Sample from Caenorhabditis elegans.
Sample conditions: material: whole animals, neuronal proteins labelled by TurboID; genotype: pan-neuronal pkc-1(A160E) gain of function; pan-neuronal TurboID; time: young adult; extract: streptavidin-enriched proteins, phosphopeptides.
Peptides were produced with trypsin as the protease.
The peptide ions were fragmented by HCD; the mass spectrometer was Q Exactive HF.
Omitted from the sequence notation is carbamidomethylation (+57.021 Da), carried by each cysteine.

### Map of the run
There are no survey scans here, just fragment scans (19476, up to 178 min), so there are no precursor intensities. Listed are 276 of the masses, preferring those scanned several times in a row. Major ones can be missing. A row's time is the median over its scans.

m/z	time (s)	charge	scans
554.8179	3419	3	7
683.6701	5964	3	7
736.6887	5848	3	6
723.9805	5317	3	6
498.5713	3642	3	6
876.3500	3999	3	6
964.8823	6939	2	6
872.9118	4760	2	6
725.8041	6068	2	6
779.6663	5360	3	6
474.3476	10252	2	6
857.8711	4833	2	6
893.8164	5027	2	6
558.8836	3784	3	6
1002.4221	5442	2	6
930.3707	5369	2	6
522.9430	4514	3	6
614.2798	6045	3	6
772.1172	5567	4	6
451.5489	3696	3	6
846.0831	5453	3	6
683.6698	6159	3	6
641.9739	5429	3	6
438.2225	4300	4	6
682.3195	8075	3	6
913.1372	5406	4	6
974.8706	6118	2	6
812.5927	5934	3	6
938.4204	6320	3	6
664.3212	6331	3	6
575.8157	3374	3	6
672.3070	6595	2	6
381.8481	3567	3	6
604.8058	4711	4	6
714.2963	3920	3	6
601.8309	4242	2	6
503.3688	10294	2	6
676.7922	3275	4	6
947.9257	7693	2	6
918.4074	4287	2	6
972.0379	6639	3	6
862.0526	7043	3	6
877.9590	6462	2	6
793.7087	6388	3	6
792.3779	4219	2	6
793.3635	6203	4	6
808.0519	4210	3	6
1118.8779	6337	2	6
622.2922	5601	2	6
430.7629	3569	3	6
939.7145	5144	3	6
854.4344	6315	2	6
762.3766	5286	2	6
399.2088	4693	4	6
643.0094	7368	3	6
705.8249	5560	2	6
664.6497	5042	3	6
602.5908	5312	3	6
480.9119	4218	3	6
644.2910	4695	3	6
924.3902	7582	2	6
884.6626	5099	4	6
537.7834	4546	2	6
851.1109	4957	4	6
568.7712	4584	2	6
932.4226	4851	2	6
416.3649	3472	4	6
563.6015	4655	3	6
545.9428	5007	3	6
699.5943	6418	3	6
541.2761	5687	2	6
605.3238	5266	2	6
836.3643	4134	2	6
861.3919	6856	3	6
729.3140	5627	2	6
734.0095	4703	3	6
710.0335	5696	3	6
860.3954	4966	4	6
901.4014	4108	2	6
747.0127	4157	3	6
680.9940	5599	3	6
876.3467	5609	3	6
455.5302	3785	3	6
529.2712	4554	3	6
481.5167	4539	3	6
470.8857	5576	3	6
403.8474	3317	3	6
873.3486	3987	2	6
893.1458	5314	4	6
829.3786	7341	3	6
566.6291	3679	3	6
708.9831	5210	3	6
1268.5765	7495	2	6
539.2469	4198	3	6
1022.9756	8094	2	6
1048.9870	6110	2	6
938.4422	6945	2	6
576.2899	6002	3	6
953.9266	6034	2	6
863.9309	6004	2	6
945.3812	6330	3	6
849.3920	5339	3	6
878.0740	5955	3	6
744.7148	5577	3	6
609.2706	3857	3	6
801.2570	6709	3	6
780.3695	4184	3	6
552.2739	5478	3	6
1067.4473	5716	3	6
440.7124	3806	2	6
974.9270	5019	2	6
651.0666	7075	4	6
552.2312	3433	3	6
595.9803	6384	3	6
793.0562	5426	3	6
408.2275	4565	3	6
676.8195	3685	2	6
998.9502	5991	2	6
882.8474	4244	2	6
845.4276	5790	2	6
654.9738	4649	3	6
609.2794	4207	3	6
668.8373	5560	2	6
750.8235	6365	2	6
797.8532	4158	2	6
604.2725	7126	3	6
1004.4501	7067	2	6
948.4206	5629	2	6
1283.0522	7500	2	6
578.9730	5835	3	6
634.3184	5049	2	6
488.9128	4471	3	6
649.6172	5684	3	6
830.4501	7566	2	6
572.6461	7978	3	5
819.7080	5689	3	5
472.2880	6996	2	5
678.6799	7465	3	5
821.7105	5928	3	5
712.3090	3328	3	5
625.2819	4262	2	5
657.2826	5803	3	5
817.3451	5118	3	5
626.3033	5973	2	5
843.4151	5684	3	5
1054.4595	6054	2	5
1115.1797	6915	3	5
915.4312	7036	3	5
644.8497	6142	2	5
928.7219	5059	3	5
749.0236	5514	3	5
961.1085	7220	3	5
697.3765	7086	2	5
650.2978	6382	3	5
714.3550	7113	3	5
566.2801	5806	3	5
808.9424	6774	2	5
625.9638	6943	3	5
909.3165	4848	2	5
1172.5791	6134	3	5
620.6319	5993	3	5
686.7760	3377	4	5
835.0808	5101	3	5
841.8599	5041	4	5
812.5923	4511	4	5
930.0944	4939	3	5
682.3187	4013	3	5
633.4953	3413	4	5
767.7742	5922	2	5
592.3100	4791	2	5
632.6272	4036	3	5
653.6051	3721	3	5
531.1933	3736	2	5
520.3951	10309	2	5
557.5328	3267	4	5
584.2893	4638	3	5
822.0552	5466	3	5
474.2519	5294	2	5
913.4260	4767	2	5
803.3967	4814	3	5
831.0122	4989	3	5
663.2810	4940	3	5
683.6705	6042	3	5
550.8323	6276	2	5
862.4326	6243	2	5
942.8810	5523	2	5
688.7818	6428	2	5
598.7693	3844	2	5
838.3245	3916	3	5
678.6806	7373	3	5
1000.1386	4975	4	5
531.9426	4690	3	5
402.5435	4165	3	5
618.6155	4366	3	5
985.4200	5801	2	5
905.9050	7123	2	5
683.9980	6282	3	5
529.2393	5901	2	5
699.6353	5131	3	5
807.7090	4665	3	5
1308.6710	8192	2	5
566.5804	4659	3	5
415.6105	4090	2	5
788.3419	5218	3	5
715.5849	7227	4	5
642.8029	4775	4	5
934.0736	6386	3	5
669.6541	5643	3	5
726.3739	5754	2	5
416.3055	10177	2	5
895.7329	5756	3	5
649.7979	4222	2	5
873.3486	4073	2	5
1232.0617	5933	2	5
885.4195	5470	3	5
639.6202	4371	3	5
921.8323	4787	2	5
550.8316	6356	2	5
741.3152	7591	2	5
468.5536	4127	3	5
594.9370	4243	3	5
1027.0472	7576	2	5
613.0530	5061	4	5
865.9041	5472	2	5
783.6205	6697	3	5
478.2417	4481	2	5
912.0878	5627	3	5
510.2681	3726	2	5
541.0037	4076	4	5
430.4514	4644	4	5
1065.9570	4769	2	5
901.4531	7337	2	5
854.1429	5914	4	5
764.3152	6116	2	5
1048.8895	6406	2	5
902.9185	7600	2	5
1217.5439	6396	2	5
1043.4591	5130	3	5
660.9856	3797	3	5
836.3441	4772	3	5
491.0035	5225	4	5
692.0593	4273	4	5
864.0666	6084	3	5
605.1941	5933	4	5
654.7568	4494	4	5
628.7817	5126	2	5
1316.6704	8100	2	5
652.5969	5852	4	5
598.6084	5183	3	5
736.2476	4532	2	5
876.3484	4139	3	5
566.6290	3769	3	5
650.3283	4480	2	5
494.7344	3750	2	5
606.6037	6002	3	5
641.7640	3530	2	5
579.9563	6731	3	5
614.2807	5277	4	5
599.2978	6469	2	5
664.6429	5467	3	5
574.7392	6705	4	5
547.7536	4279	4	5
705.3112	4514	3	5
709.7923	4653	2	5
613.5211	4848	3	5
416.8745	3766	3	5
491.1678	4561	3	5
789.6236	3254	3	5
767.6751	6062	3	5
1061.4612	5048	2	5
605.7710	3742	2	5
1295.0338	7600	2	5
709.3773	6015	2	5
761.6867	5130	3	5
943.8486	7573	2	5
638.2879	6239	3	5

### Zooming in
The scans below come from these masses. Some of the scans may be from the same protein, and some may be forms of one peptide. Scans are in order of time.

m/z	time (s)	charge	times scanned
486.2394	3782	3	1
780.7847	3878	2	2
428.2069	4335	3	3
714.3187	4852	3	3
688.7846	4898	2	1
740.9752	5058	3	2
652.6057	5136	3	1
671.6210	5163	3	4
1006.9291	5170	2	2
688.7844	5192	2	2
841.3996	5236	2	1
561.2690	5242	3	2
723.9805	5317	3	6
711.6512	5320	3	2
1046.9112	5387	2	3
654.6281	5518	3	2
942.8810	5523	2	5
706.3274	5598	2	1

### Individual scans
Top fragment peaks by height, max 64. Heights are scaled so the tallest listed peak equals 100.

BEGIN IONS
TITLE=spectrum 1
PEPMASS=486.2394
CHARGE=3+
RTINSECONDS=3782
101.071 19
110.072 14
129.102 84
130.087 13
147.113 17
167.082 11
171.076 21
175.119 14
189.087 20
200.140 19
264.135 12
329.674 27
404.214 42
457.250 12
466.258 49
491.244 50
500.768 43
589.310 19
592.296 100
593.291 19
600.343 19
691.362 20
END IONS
Candidate sequences:
  AKS[Phospho]IQGTVTSGAEK: leaning
  AKSIQGT[Phospho]VTSGAEK: doubtful
Positional isomers that this scan does not fully resolve.
Marked peaks (best match): 101.07 -> imm. Q | 129.10 -> y1-H2O | 130.09 -> y1-NH3 | 147.11 -> y1 | 171.08 -> int. TS-H2O | 189.09 -> int. TS | 200.14 -> b2 | 404.21 -> y4 | 491.24 -> y5 | 592.30 -> y6 | 691.36 -> y7

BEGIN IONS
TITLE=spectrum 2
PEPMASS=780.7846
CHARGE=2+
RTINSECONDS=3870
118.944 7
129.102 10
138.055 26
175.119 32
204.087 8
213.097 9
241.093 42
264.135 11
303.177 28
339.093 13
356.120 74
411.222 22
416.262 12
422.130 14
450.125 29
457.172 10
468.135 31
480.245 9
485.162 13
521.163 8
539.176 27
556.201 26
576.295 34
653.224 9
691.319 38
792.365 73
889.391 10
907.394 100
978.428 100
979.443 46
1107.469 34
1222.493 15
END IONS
Candidate sequences:
  GS[Phospho]NDEADTDCLQR: confident
Marked peaks: 175.12 -> y1 | 241.09 -> b3-H3PO4 | 303.18 -> y2 | 356.12 -> b4-H3PO4 | 416.26 -> y3 | 485.16 -> b5-H3PO4 | 556.20 -> b6-H3PO4 | 576.30 -> y4 | 691.32 -> y5 | 792.37 -> y6 | 889.39 -> y7-H2O | 907.39 -> y7 | 978.43 -> y8 | 1107.47 -> y9 | 1222.49 -> y10

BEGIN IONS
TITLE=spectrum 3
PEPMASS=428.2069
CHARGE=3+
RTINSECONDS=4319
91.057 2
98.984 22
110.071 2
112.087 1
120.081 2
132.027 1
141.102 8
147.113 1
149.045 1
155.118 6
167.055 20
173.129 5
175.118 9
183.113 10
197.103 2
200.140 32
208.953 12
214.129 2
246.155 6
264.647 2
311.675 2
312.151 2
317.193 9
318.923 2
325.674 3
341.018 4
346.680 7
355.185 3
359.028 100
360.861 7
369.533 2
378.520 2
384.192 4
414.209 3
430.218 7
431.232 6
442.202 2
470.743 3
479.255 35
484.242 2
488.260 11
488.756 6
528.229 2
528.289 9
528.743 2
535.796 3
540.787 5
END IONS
Candidate sequences:
  NIGRFS[Phospho]PNAAR: confident
Marked peaks: 112.09 -> imm. R-NH3 | 120.08 -> imm. F | 175.12 -> y1 | 200.14 -> a2 | 246.16 -> y2 | 264.65 -> y5++ | 317.19 -> y3 | 414.21 -> y4-NH3 | 431.23 -> y4 | 479.26 -> y9-H3PO4++ | 528.29 -> y5 | 535.80 -> y10-H3PO4++

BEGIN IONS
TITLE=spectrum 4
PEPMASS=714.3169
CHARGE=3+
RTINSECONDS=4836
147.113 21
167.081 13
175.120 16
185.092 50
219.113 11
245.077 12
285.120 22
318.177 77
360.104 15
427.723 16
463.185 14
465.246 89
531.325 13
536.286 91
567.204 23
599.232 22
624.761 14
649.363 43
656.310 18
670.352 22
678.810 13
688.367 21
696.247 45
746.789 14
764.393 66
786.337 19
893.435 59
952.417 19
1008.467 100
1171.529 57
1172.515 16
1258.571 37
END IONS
Candidate sequences:
  KKSSTSS[Phospho]PSYDEDIAFGNK: tentative
  KKSS[Phospho]TSSPSYDEDIAFGNK: doubtful
  KKS[Phospho]STSSPSYDEDIAFGNK: doubtful
  KKSSTS[Phospho]SPSYDEDIAFGNK: doubtful
Positional isomers that this scan does not fully resolve.
Marked peaks (best match): 147.11 -> y1 | 167.08 -> int. PS-H2O | 185.09 -> int. PS | 219.11 -> int. AF | 245.08 -> int. DE | 318.18 -> y3 | 360.10 -> int. DED | 463.19 -> int. PSYD | 465.25 -> y4 | 536.29 -> y5 | 624.76 -> b11++ | 649.36 -> y6 | 688.37 -> b7-H3PO4 | 746.79 -> b13++ | 764.39 -> y7 | 786.34 -> b7 | 893.44 -> y8 | 952.42 -> b9-H2O | 1008.47 -> y9 | 1171.53 -> y10 | 1258.57 -> y11

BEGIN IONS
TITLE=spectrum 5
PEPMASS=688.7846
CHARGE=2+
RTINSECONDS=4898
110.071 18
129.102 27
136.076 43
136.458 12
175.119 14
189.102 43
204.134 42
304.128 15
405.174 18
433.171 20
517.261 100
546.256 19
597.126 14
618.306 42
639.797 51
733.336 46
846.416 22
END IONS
Candidate sequences:
  SFS[Phospho]ELDTPSEGK: tentative
  S[Phospho]FSELDTPSEGK: tentative
Positional isomers that this scan does not fully resolve.
Marked peaks (best match): 129.10 -> y1-H2O | 204.13 -> y2 | 304.13 -> b3-H3PO4 | 433.17 -> b4-H3PO4 | 517.26 -> y5 | 546.26 -> b5-H3PO4 | 618.31 -> y6 | 639.80 -> prec-H3PO4++ | 733.34 -> y7 | 846.42 -> y8

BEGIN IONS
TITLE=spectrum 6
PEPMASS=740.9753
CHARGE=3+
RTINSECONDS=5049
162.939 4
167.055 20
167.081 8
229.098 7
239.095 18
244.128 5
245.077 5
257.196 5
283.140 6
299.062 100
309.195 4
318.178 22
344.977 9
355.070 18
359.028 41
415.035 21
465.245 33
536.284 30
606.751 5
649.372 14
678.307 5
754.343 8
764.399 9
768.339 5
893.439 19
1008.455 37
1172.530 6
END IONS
Candidate sequences:
  KKSS[Phospho]TSS[Phospho]PSYDEDIAFGNK: doubtful
  KKS[Phospho]STSS[Phospho]PSYDEDIAFGNK: doubtful
  KKSSTS[Phospho]S[Phospho]PSYDEDIAFGNK: doubtful
  KKSST[Phospho]SS[Phospho]PSYDEDIAFGNK: doubtful
Positional isomers that this scan does not fully resolve.
Marked peaks (best match): 244.13 -> y2-NH3 | 257.20 -> b2 | 318.18 -> y3 | 465.25 -> y4 | 536.28 -> y5 | 649.37 -> y6 | 678.31 -> y12++ | 764.40 -> y7 | 768.34 -> b7-H3PO4 | 893.44 -> y8 | 1008.46 -> y9

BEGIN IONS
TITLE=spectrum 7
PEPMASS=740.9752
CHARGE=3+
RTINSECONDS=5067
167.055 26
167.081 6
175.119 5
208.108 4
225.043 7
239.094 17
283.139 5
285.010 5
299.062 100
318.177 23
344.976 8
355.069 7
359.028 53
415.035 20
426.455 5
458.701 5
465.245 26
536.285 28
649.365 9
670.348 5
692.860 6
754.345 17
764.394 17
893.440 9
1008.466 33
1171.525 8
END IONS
Candidate sequences:
  KKSSTS[Phospho]S[Phospho]PSYDEDIAFGNK: doubtful
  KKSS[Phospho]TSS[Phospho]PSYDEDIAFGNK: doubtful
  KKS[Phospho]STSS[Phospho]PSYDEDIAFGNK: doubtful
  KKSST[Phospho]SS[Phospho]PSYDEDIAFGNK: doubtful
Positional isomers that this scan does not fully resolve.
Marked peaks (best match): 318.18 -> y3 | 465.25 -> y4 | 536.29 -> y5 | 649.37 -> y6 | 764.39 -> y7 | 893.44 -> y8 | 1008.47 -> y9 | 1171.53 -> y10

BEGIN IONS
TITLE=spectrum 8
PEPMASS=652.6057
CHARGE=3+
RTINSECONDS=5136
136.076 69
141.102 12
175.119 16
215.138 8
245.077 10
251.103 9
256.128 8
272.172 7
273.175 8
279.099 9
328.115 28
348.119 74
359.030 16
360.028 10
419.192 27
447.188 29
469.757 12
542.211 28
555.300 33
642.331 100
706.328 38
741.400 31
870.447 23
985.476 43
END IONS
Candidate sequences:
  YDS[Phospho]VPDDVDEVSGVSHR: confident
Marked peaks: 136.08 -> imm. Y | 175.12 -> y1 | 245.08 -> int. DE | 251.10 -> a2 | 279.10 -> b2 | 328.12 -> int. PDD | 348.12 -> b3-H3PO4 | 447.19 -> b4-H3PO4 | 542.21 -> int. PDDVD | 555.30 -> y5 | 642.33 -> y6 | 706.33 -> y13++ | 741.40 -> y7 | 870.45 -> y8 | 985.48 -> y9

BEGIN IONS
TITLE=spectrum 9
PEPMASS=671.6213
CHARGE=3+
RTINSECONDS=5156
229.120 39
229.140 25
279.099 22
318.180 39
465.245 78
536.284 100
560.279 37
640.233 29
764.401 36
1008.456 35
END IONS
Candidate sequences:
  KSSTSS[Phospho]PSYDEDIAFGNK: tentative
  KS[Phospho]STSSPSYDEDIAFGNK: doubtful
  KSS[Phospho]TSSPSYDEDIAFGNK: doubtful
  KSST[Phospho]SSPSYDEDIAFGNK: doubtful
Positional isomers that this scan does not fully resolve.
Marked peaks (best match): 229.12 -> int. DI | 279.10 -> int. YD | 318.18 -> y3 | 465.25 -> y4 | 536.28 -> y5 | 640.23 -> b6-H2O | 764.40 -> y7 | 1008.46 -> y9

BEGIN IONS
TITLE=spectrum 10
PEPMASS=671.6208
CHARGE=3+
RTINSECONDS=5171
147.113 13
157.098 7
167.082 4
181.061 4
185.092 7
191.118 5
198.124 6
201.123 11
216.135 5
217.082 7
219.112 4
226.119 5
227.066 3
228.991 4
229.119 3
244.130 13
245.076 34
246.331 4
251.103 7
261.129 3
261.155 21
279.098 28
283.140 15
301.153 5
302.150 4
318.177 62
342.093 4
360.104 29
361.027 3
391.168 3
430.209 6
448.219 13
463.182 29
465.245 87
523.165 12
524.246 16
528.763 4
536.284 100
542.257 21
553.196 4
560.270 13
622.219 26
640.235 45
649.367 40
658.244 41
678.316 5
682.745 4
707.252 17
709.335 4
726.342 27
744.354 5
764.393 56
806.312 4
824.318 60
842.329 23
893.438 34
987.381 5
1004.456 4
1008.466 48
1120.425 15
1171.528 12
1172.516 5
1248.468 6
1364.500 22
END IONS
Candidate sequences:
  KSS[Phospho]TSSPSYDEDIAFGNK: tentative
  KSST[Phospho]SSPSYDEDIAFGNK: doubtful
  KSSTSS[Phospho]PSYDEDIAFGNK: doubtful
  KS[Phospho]STSSPSYDEDIAFGNK: doubtful
Positional isomers that this scan does not fully resolve.
Marked peaks (best match): 147.11 -> y1 | 157.10 -> int. SP-CO | 167.08 -> int. SP-H2O | 185.09 -> int. SP | 191.12 -> int. AF-CO | 198.12 -> b2-H2O | 201.12 -> int. DI-CO | 216.14 -> b2 | 217.08 -> int. DE-CO | 219.11 -> int. AF | 227.07 -> int. DE-H2O | 229.12 -> int. DI | 244.13 -> y2-NH3 | 245.08 -> int. DE | 251.10 -> int. SY | 261.16 -> y2 | 279.10 -> int. YD | 301.15 -> y3-NH3 | 318.18 -> y3 | 342.09 -> int. DED-H2O | 360.10 -> int. DED | 448.22 -> y4-NH3 | 463.18 -> int. PSYD | 465.25 -> y4 | 523.17 -> int. YDED | 536.28 -> y5 | 553.20 -> b5-H2O | 560.27 -> b6-H3PO4 | 640.24 -> b6-H2O | 649.37 -> y6 | 658.24 -> b6 | 678.32 -> y12++ | 682.75 -> b12++ | 707.25 -> int. PSYDED | 744.35 -> b8-H3PO4 | 764.39 -> y7 | 824.32 -> b8-H2O | 842.33 -> b8 | 893.44 -> y8 | 987.38 -> b9-H2O | 1008.47 -> y9 | 1120.43 -> b10 | 1171.53 -> y10 | 1364.50 -> b12

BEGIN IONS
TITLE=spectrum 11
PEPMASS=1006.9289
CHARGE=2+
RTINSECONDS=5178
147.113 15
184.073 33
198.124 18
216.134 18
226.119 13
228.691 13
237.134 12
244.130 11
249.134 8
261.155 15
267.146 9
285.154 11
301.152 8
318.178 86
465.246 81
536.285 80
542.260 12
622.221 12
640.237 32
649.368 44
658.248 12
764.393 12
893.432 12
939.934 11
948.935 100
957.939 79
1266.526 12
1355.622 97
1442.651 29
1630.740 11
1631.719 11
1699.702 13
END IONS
Candidate sequences:
  KSS[Phospho]TSSPSYDEDIAFGNK: tentative
  KS[Phospho]STSSPSYDEDIAFGNK: doubtful
  KSSTSS[Phospho]PSYDEDIAFGNK: doubtful
  KSST[Phospho]SSPSYDEDIAFGNK: doubtful
Positional isomers that this scan does not fully resolve.
Marked peaks (best match): 147.11 -> y1 | 198.12 -> b2-H2O | 216.13 -> b2 | 244.13 -> y2-NH3 | 261.16 -> y2 | 285.15 -> b3-H3PO4 | 301.15 -> y3-NH3 | 318.18 -> y3 | 465.25 -> y4 | 536.29 -> y5 | 640.24 -> b6-H2O | 649.37 -> y6 | 658.25 -> b6 | 764.39 -> y7 | 893.43 -> y8 | 957.94 -> prec-H3PO4++ | 1266.53 -> b12-H3PO4 | 1355.62 -> y12 | 1442.65 -> y13 | 1630.74 -> y15

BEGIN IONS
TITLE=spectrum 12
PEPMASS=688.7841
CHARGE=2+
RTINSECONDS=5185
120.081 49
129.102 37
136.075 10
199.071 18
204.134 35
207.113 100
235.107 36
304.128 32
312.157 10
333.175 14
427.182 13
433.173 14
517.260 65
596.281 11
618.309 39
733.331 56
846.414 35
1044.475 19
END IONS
Candidate sequences:
  SFS[Phospho]ELDTPSEGK: confident
Marked peaks: 120.08 -> imm. F | 129.10 -> y1-H2O | 204.13 -> y2 | 207.11 -> a2 | 235.11 -> b2 | 304.13 -> b3-H3PO4 | 333.18 -> y3 | 433.17 -> b4-H3PO4 | 517.26 -> y5 | 596.28 -> y11-H3PO4++ | 618.31 -> y6 | 733.33 -> y7 | 846.41 -> y8 | 1044.48 -> y10-H3PO4

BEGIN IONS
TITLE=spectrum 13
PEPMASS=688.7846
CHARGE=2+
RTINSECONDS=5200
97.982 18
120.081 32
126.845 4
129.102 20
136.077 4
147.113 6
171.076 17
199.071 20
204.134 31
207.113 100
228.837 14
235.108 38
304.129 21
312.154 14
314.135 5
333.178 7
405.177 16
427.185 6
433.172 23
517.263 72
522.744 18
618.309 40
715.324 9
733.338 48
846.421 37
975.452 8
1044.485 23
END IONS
The same precursor as scan 12 and at about the same time. Shared peaks include that scan's b2, y2, y3, y5, y6, y7 and y8.
Candidate sequences:
  SFS[Phospho]ELDTPSEGK: confident
Marked peaks: 120.08 -> imm. F | 129.10 -> y1-H2O | 147.11 -> y1 | 204.13 -> y2 | 207.11 -> a2 | 235.11 -> b2 | 304.13 -> b3-H3PO4 | 314.14 -> int. DTP | 333.18 -> y3 | 433.17 -> b4-H3PO4 | 517.26 -> y5 | 522.74 -> y10-H3PO4++ | 618.31 -> y6 | 715.32 -> y7-H2O | 733.34 -> y7 | 846.42 -> y8 | 975.45 -> y9 | 1044.49 -> y10-H3PO4

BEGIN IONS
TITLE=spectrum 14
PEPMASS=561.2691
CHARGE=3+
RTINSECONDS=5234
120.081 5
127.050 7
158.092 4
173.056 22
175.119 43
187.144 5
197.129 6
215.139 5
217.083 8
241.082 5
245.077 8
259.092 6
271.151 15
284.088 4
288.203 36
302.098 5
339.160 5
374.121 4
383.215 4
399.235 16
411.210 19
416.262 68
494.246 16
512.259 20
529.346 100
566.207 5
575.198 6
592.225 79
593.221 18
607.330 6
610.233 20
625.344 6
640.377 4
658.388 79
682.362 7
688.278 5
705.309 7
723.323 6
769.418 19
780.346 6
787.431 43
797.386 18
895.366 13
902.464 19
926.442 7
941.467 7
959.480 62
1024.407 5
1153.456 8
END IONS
Candidate sequences:
  NRS[Phospho]ATLGDEEIQLR: confident
Marked peaks: 158.09 -> y1-NH3 | 173.06 -> int. GD | 175.12 -> y1 | 187.14 -> int. TL-CO | 197.13 -> int. TL-H2O | 215.14 -> int. TL | 217.08 -> int. DE-CO | 241.08 -> int. EE-H2O | 245.08 -> int. DE | 259.09 -> int. EE | 271.15 -> b2 | 284.09 -> int. GDE-H2O | 288.20 -> y2 | 302.10 -> int. GDE | 374.12 -> int. DEE | 399.24 -> y3-NH3 | 411.21 -> b4-H3PO4 | 416.26 -> y3 | 512.26 -> b5-H3PO4 | 529.35 -> y4 | 592.23 -> b5-H2O | 610.23 -> b5 | 625.34 -> b6-H3PO4 | 640.38 -> y5-H2O | 658.39 -> y5 | 682.36 -> b7-H3PO4 | 705.31 -> b6-H2O | 723.32 -> b6 | 769.42 -> y6-H2O | 780.35 -> b7 | 787.43 -> y6 | 797.39 -> b8-H3PO4 | 895.37 -> b8 | 902.46 -> y7 | 926.44 -> b9-H3PO4 | 941.47 -> y8-H2O | 959.48 -> y8 | 1024.41 -> b9 | 1153.46 -> b10

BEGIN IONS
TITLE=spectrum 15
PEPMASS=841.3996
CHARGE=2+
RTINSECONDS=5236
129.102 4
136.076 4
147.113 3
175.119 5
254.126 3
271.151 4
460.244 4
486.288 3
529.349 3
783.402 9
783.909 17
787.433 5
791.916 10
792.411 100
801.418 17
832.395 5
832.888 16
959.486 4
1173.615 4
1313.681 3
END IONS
Same neutral mass as scan 14, in a different charge state and at about the same time. The peaks in common include scan 14's b2, y1, y4, y6 and y8.
Candidate sequences:
  NRS[Phospho]ATLGDEEIQLR: fairly confident
Marked peaks: 175.12 -> y1 | 254.13 -> b2-NH3 | 271.15 -> b2 | 529.35 -> y4 | 787.43 -> y6 | 792.41 -> prec-H3PO4++ | 832.40 -> prec-H2O++ | 832.89 -> prec-NH3++ | 959.49 -> y8 | 1173.62 -> y10 | 1313.68 -> y12-H3PO4

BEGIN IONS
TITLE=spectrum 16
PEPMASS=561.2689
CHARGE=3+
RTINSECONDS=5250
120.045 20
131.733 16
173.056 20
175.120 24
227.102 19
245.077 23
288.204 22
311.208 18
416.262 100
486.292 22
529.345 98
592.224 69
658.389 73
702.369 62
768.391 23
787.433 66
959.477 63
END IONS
Same neutral mass as scan 15, at another charge and at about the same time. Shared peaks include scan 15's y1, y4, y6 and y8.
Candidate sequences:
  NRS[Phospho]ATLGDEEIQLR: leaning
  NRSAT[Phospho]LGDEEIQLR: doubtful
Positional isomers that this scan does not fully resolve.
Marked peaks (best match): 173.06 -> int. GD | 175.12 -> y1 | 245.08 -> int. DE | 288.20 -> y2 | 416.26 -> y3 | 529.35 -> y4 | 592.22 -> b5-H2O | 658.39 -> y5 | 787.43 -> y6 | 959.48 -> y8

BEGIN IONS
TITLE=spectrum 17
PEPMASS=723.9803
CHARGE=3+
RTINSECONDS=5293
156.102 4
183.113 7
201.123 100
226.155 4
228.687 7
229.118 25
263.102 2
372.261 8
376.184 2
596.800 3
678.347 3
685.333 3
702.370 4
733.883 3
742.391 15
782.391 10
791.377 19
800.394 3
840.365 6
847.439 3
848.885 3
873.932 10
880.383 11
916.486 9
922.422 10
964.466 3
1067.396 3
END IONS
Candidate sequences:
  DIFDPDHLRT[Phospho]PEDS[Phospho]PKK: fairly confident
Marked peaks: 201.12 -> a2 | 226.16 -> int. PK | 229.12 -> b2 | 263.10 -> int. FD | 372.26 -> y3 | 376.18 -> b3 | 685.33 -> y11-H3PO4++ | 791.38 -> y13-H3PO4++ | 848.89 -> y14-H3PO4++ | 880.38 -> y7 | 922.42 -> y15-H3PO4++

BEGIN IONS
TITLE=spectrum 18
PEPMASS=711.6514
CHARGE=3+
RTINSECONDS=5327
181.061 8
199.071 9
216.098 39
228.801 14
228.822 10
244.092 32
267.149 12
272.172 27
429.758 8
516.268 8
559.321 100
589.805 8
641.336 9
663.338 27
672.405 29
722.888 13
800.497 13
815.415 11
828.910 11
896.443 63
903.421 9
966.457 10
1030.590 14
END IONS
Candidate sequences:
  NEYS[Phospho]DGEEVTEKLPVTSR: fairly confident
  NEY[Phospho]SDGEEVTEKLPVTSR: doubtful
Positional isomers that this scan does not fully resolve.
Marked peaks (best match): 216.10 -> a2 | 244.09 -> b2 | 559.32 -> y5 | 672.41 -> y6 | 722.89 -> y13++ | 800.50 -> y7 | 896.44 -> y16-H3PO4++ | 1030.59 -> y9

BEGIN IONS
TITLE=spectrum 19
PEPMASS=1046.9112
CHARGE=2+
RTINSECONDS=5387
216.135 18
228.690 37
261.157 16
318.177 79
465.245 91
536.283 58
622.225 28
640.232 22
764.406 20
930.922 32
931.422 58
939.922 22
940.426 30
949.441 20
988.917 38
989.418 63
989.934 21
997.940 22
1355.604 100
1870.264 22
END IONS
Candidate sequences:
  KSS[Phospho]TSS[Phospho]PSYDEDIAFGNK: doubtful
  KSST[Phospho]SS[Phospho]PSYDEDIAFGNK: doubtful
  KSSTS[Phospho]S[Phospho]PSYDEDIAFGNK: doubtful
  KS[Phospho]STSS[Phospho]PSYDEDIAFGNK: doubtful
Positional isomers that this scan does not fully resolve.
Marked peaks (best match): 216.14 -> b2 | 261.16 -> y2 | 318.18 -> y3 | 465.25 -> y4 | 536.28 -> y5 | 640.23 -> b6-H3PO4 | 1355.60 -> y12

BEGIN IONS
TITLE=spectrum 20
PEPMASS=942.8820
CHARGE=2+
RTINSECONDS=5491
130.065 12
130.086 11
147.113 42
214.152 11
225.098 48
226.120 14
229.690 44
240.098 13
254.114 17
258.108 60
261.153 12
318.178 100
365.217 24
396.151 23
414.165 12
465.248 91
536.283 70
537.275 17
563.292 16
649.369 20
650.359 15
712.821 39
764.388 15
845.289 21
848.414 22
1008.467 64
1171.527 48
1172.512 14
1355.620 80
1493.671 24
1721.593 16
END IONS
Candidate sequences:
  SSTSS[Phospho]PSYDEDIAFGNK: fairly confident
Marked peaks: 130.09 -> y1-NH3 | 147.11 -> y1 | 258.11 -> b3-H2O | 261.15 -> y2 | 318.18 -> y3 | 465.25 -> y4 | 536.28 -> y5 | 649.37 -> y6 | 712.82 -> y13-H3PO4++ | 764.39 -> y7 | 1008.47 -> y9 | 1171.53 -> y10 | 1355.62 -> y12 | 1721.59 -> b16-NH3

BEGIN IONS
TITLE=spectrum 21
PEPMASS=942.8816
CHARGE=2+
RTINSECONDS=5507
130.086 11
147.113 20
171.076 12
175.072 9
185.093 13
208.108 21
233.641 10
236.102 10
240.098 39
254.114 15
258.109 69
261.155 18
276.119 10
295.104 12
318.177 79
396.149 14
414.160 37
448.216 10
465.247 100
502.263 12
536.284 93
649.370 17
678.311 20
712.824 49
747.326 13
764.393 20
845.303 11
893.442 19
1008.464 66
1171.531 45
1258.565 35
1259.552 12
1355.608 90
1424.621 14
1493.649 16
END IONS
The same precursor as scan 20 and at about the same time. Recurring here: that scan's y3, y4, y5, y6, y7, y9, y10 and y12.
Candidate sequences:
  SSTSS[Phospho]PSYDEDIAFGNK: fairly confident
Marked peaks: 130.09 -> y1-NH3 | 147.11 -> y1 | 175.07 -> b2 | 185.09 -> int. PS | 258.11 -> b3-H2O | 261.16 -> y2 | 276.12 -> b3 | 318.18 -> y3 | 448.22 -> y4-NH3 | 465.25 -> y4 | 536.28 -> y5 | 649.37 -> y6 | 678.31 -> y12++ | 712.82 -> y13-H3PO4++ | 764.39 -> y7 | 893.44 -> y8 | 1008.46 -> y9 | 1171.53 -> y10 | 1258.57 -> y11 | 1355.61 -> y12 | 1424.62 -> y13-H3PO4

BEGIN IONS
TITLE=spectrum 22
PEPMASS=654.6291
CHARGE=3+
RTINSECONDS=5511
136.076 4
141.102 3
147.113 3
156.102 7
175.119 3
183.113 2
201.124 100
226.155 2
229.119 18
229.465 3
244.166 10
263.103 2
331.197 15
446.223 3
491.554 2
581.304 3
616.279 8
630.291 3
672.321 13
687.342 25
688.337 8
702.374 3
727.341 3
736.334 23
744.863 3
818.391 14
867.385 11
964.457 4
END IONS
Candidate sequences:
  DIFDPDHLRT[Phospho]PEDSPK: confident
Marked peaks: 147.11 -> y1 | 201.12 -> a2 | 226.16 -> y2-H2O | 229.12 -> b2 | 244.17 -> y2 | 263.10 -> int. FD | 331.20 -> y3 | 446.22 -> y4 | 581.30 -> y10-H3PO4++ | 630.29 -> y10++ | 672.32 -> y6 | 687.34 -> y12-H3PO4++ | 736.33 -> y12++ | 744.86 -> y13-H3PO4++ | 818.39 -> y14-H3PO4++ | 867.39 -> y14++

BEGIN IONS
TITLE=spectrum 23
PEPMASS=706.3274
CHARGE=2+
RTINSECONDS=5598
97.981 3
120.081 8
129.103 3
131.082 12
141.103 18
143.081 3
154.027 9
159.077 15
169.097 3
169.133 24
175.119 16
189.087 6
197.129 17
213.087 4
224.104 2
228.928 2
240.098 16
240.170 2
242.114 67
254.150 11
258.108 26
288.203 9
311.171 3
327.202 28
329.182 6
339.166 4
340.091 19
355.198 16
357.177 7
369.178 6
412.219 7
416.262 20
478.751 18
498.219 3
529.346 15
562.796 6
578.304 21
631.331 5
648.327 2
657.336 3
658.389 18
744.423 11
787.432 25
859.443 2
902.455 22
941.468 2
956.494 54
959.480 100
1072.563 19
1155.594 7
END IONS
Against scan 15, the neutral mass is about 270.14 Da lighter. Shared peaks include that scan's y1, y4, y6 and y8.
Candidate sequences:
  SAT[Phospho]LGDEEIQLR: confident
Marked peaks: 131.08 -> a2 | 159.08 -> b2 | 175.12 -> y1 | 242.11 -> b3-H3PO4 | 288.20 -> y2 | 340.09 -> b3 | 355.20 -> b4-H3PO4 | 412.22 -> b5-H3PO4 | 416.26 -> y3 | 529.35 -> y4 | 578.30 -> y10-H3PO4++ | 657.34 -> prec-H3PO4++ | 658.39 -> y5 | 787.43 -> y6 | 902.46 -> y7 | 941.47 -> y8-H2O | 959.48 -> y8 | 1072.56 -> y9 | 1155.59 -> y10-H3PO4

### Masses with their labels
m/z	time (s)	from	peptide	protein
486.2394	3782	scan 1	AKS[Phospho]IQGTVTSGAEK (site uncertain)	lmd-3
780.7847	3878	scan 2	GS[Phospho]NDEADTDCLQR	lmd-3
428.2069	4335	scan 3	NIGRFS[Phospho]PNAAR	lmd-3
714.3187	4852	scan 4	KKSSTSS[Phospho]PSYDEDIAFGNK (site uncertain)	lmd-3
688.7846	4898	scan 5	SFS[Phospho]ELDTPSEGK (site uncertain)	lmd-3
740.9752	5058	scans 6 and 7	KKSS[Phospho]TSS[Phospho]PSYDEDIAFGNK (only a guess)	lmd-3, if the peptide is right
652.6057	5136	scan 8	YDS[Phospho]VPDDVDEVSGVSHR	lim-8
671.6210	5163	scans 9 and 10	KSS[Phospho]TSSPSYDEDIAFGNK (site uncertain)	lmd-3
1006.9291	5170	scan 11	KSS[Phospho]TSSPSYDEDIAFGNK (site uncertain)	lmd-3
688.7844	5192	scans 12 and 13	SFS[Phospho]ELDTPSEGK	lmd-3
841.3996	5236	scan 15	NRS[Phospho]ATLGDEEIQLR	lmd-3
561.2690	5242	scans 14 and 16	NRS[Phospho]ATLGDEEIQLR	lmd-3
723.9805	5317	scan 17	DIFDPDHLRT[Phospho]PEDS[Phospho]PKK	lmd-3
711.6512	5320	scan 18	NEYS[Phospho]DGEEVTEKLPVTSR (site uncertain)	lim-8
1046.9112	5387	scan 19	KSS[Phospho]TSS[Phospho]PSYDEDIAFGNK (only a guess)	lmd-3, if the peptide is right
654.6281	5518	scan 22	DIFDPDHLRT[Phospho]PEDSPK	lmd-3
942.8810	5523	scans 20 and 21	SSTSS[Phospho]PSYDEDIAFGNK	lmd-3
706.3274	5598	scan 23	SAT[Phospho]LGDEEIQLR	lmd-3

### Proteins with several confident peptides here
- Scans 1, 2, 3, 4, 5, 10, 11, 12, 13, 14, 15, 16, 17, 20, 21, 22 and 23: 11 peptides of Oxidation resistance protein 1 (lmd-3, H2L003). These scans cover residues 128-140, 217-233, 292-305, 323-345, 359-372 and 536-554 of its 840 residues. Scans 6, 7, 9 and 19 may belong here too.
- Scans 8 and 18: 2 peptides of PDZ domain-containing protein (lim-8, Q8MNT0). These scans cover residues 706-723 and 824-840 of its 1099 residues.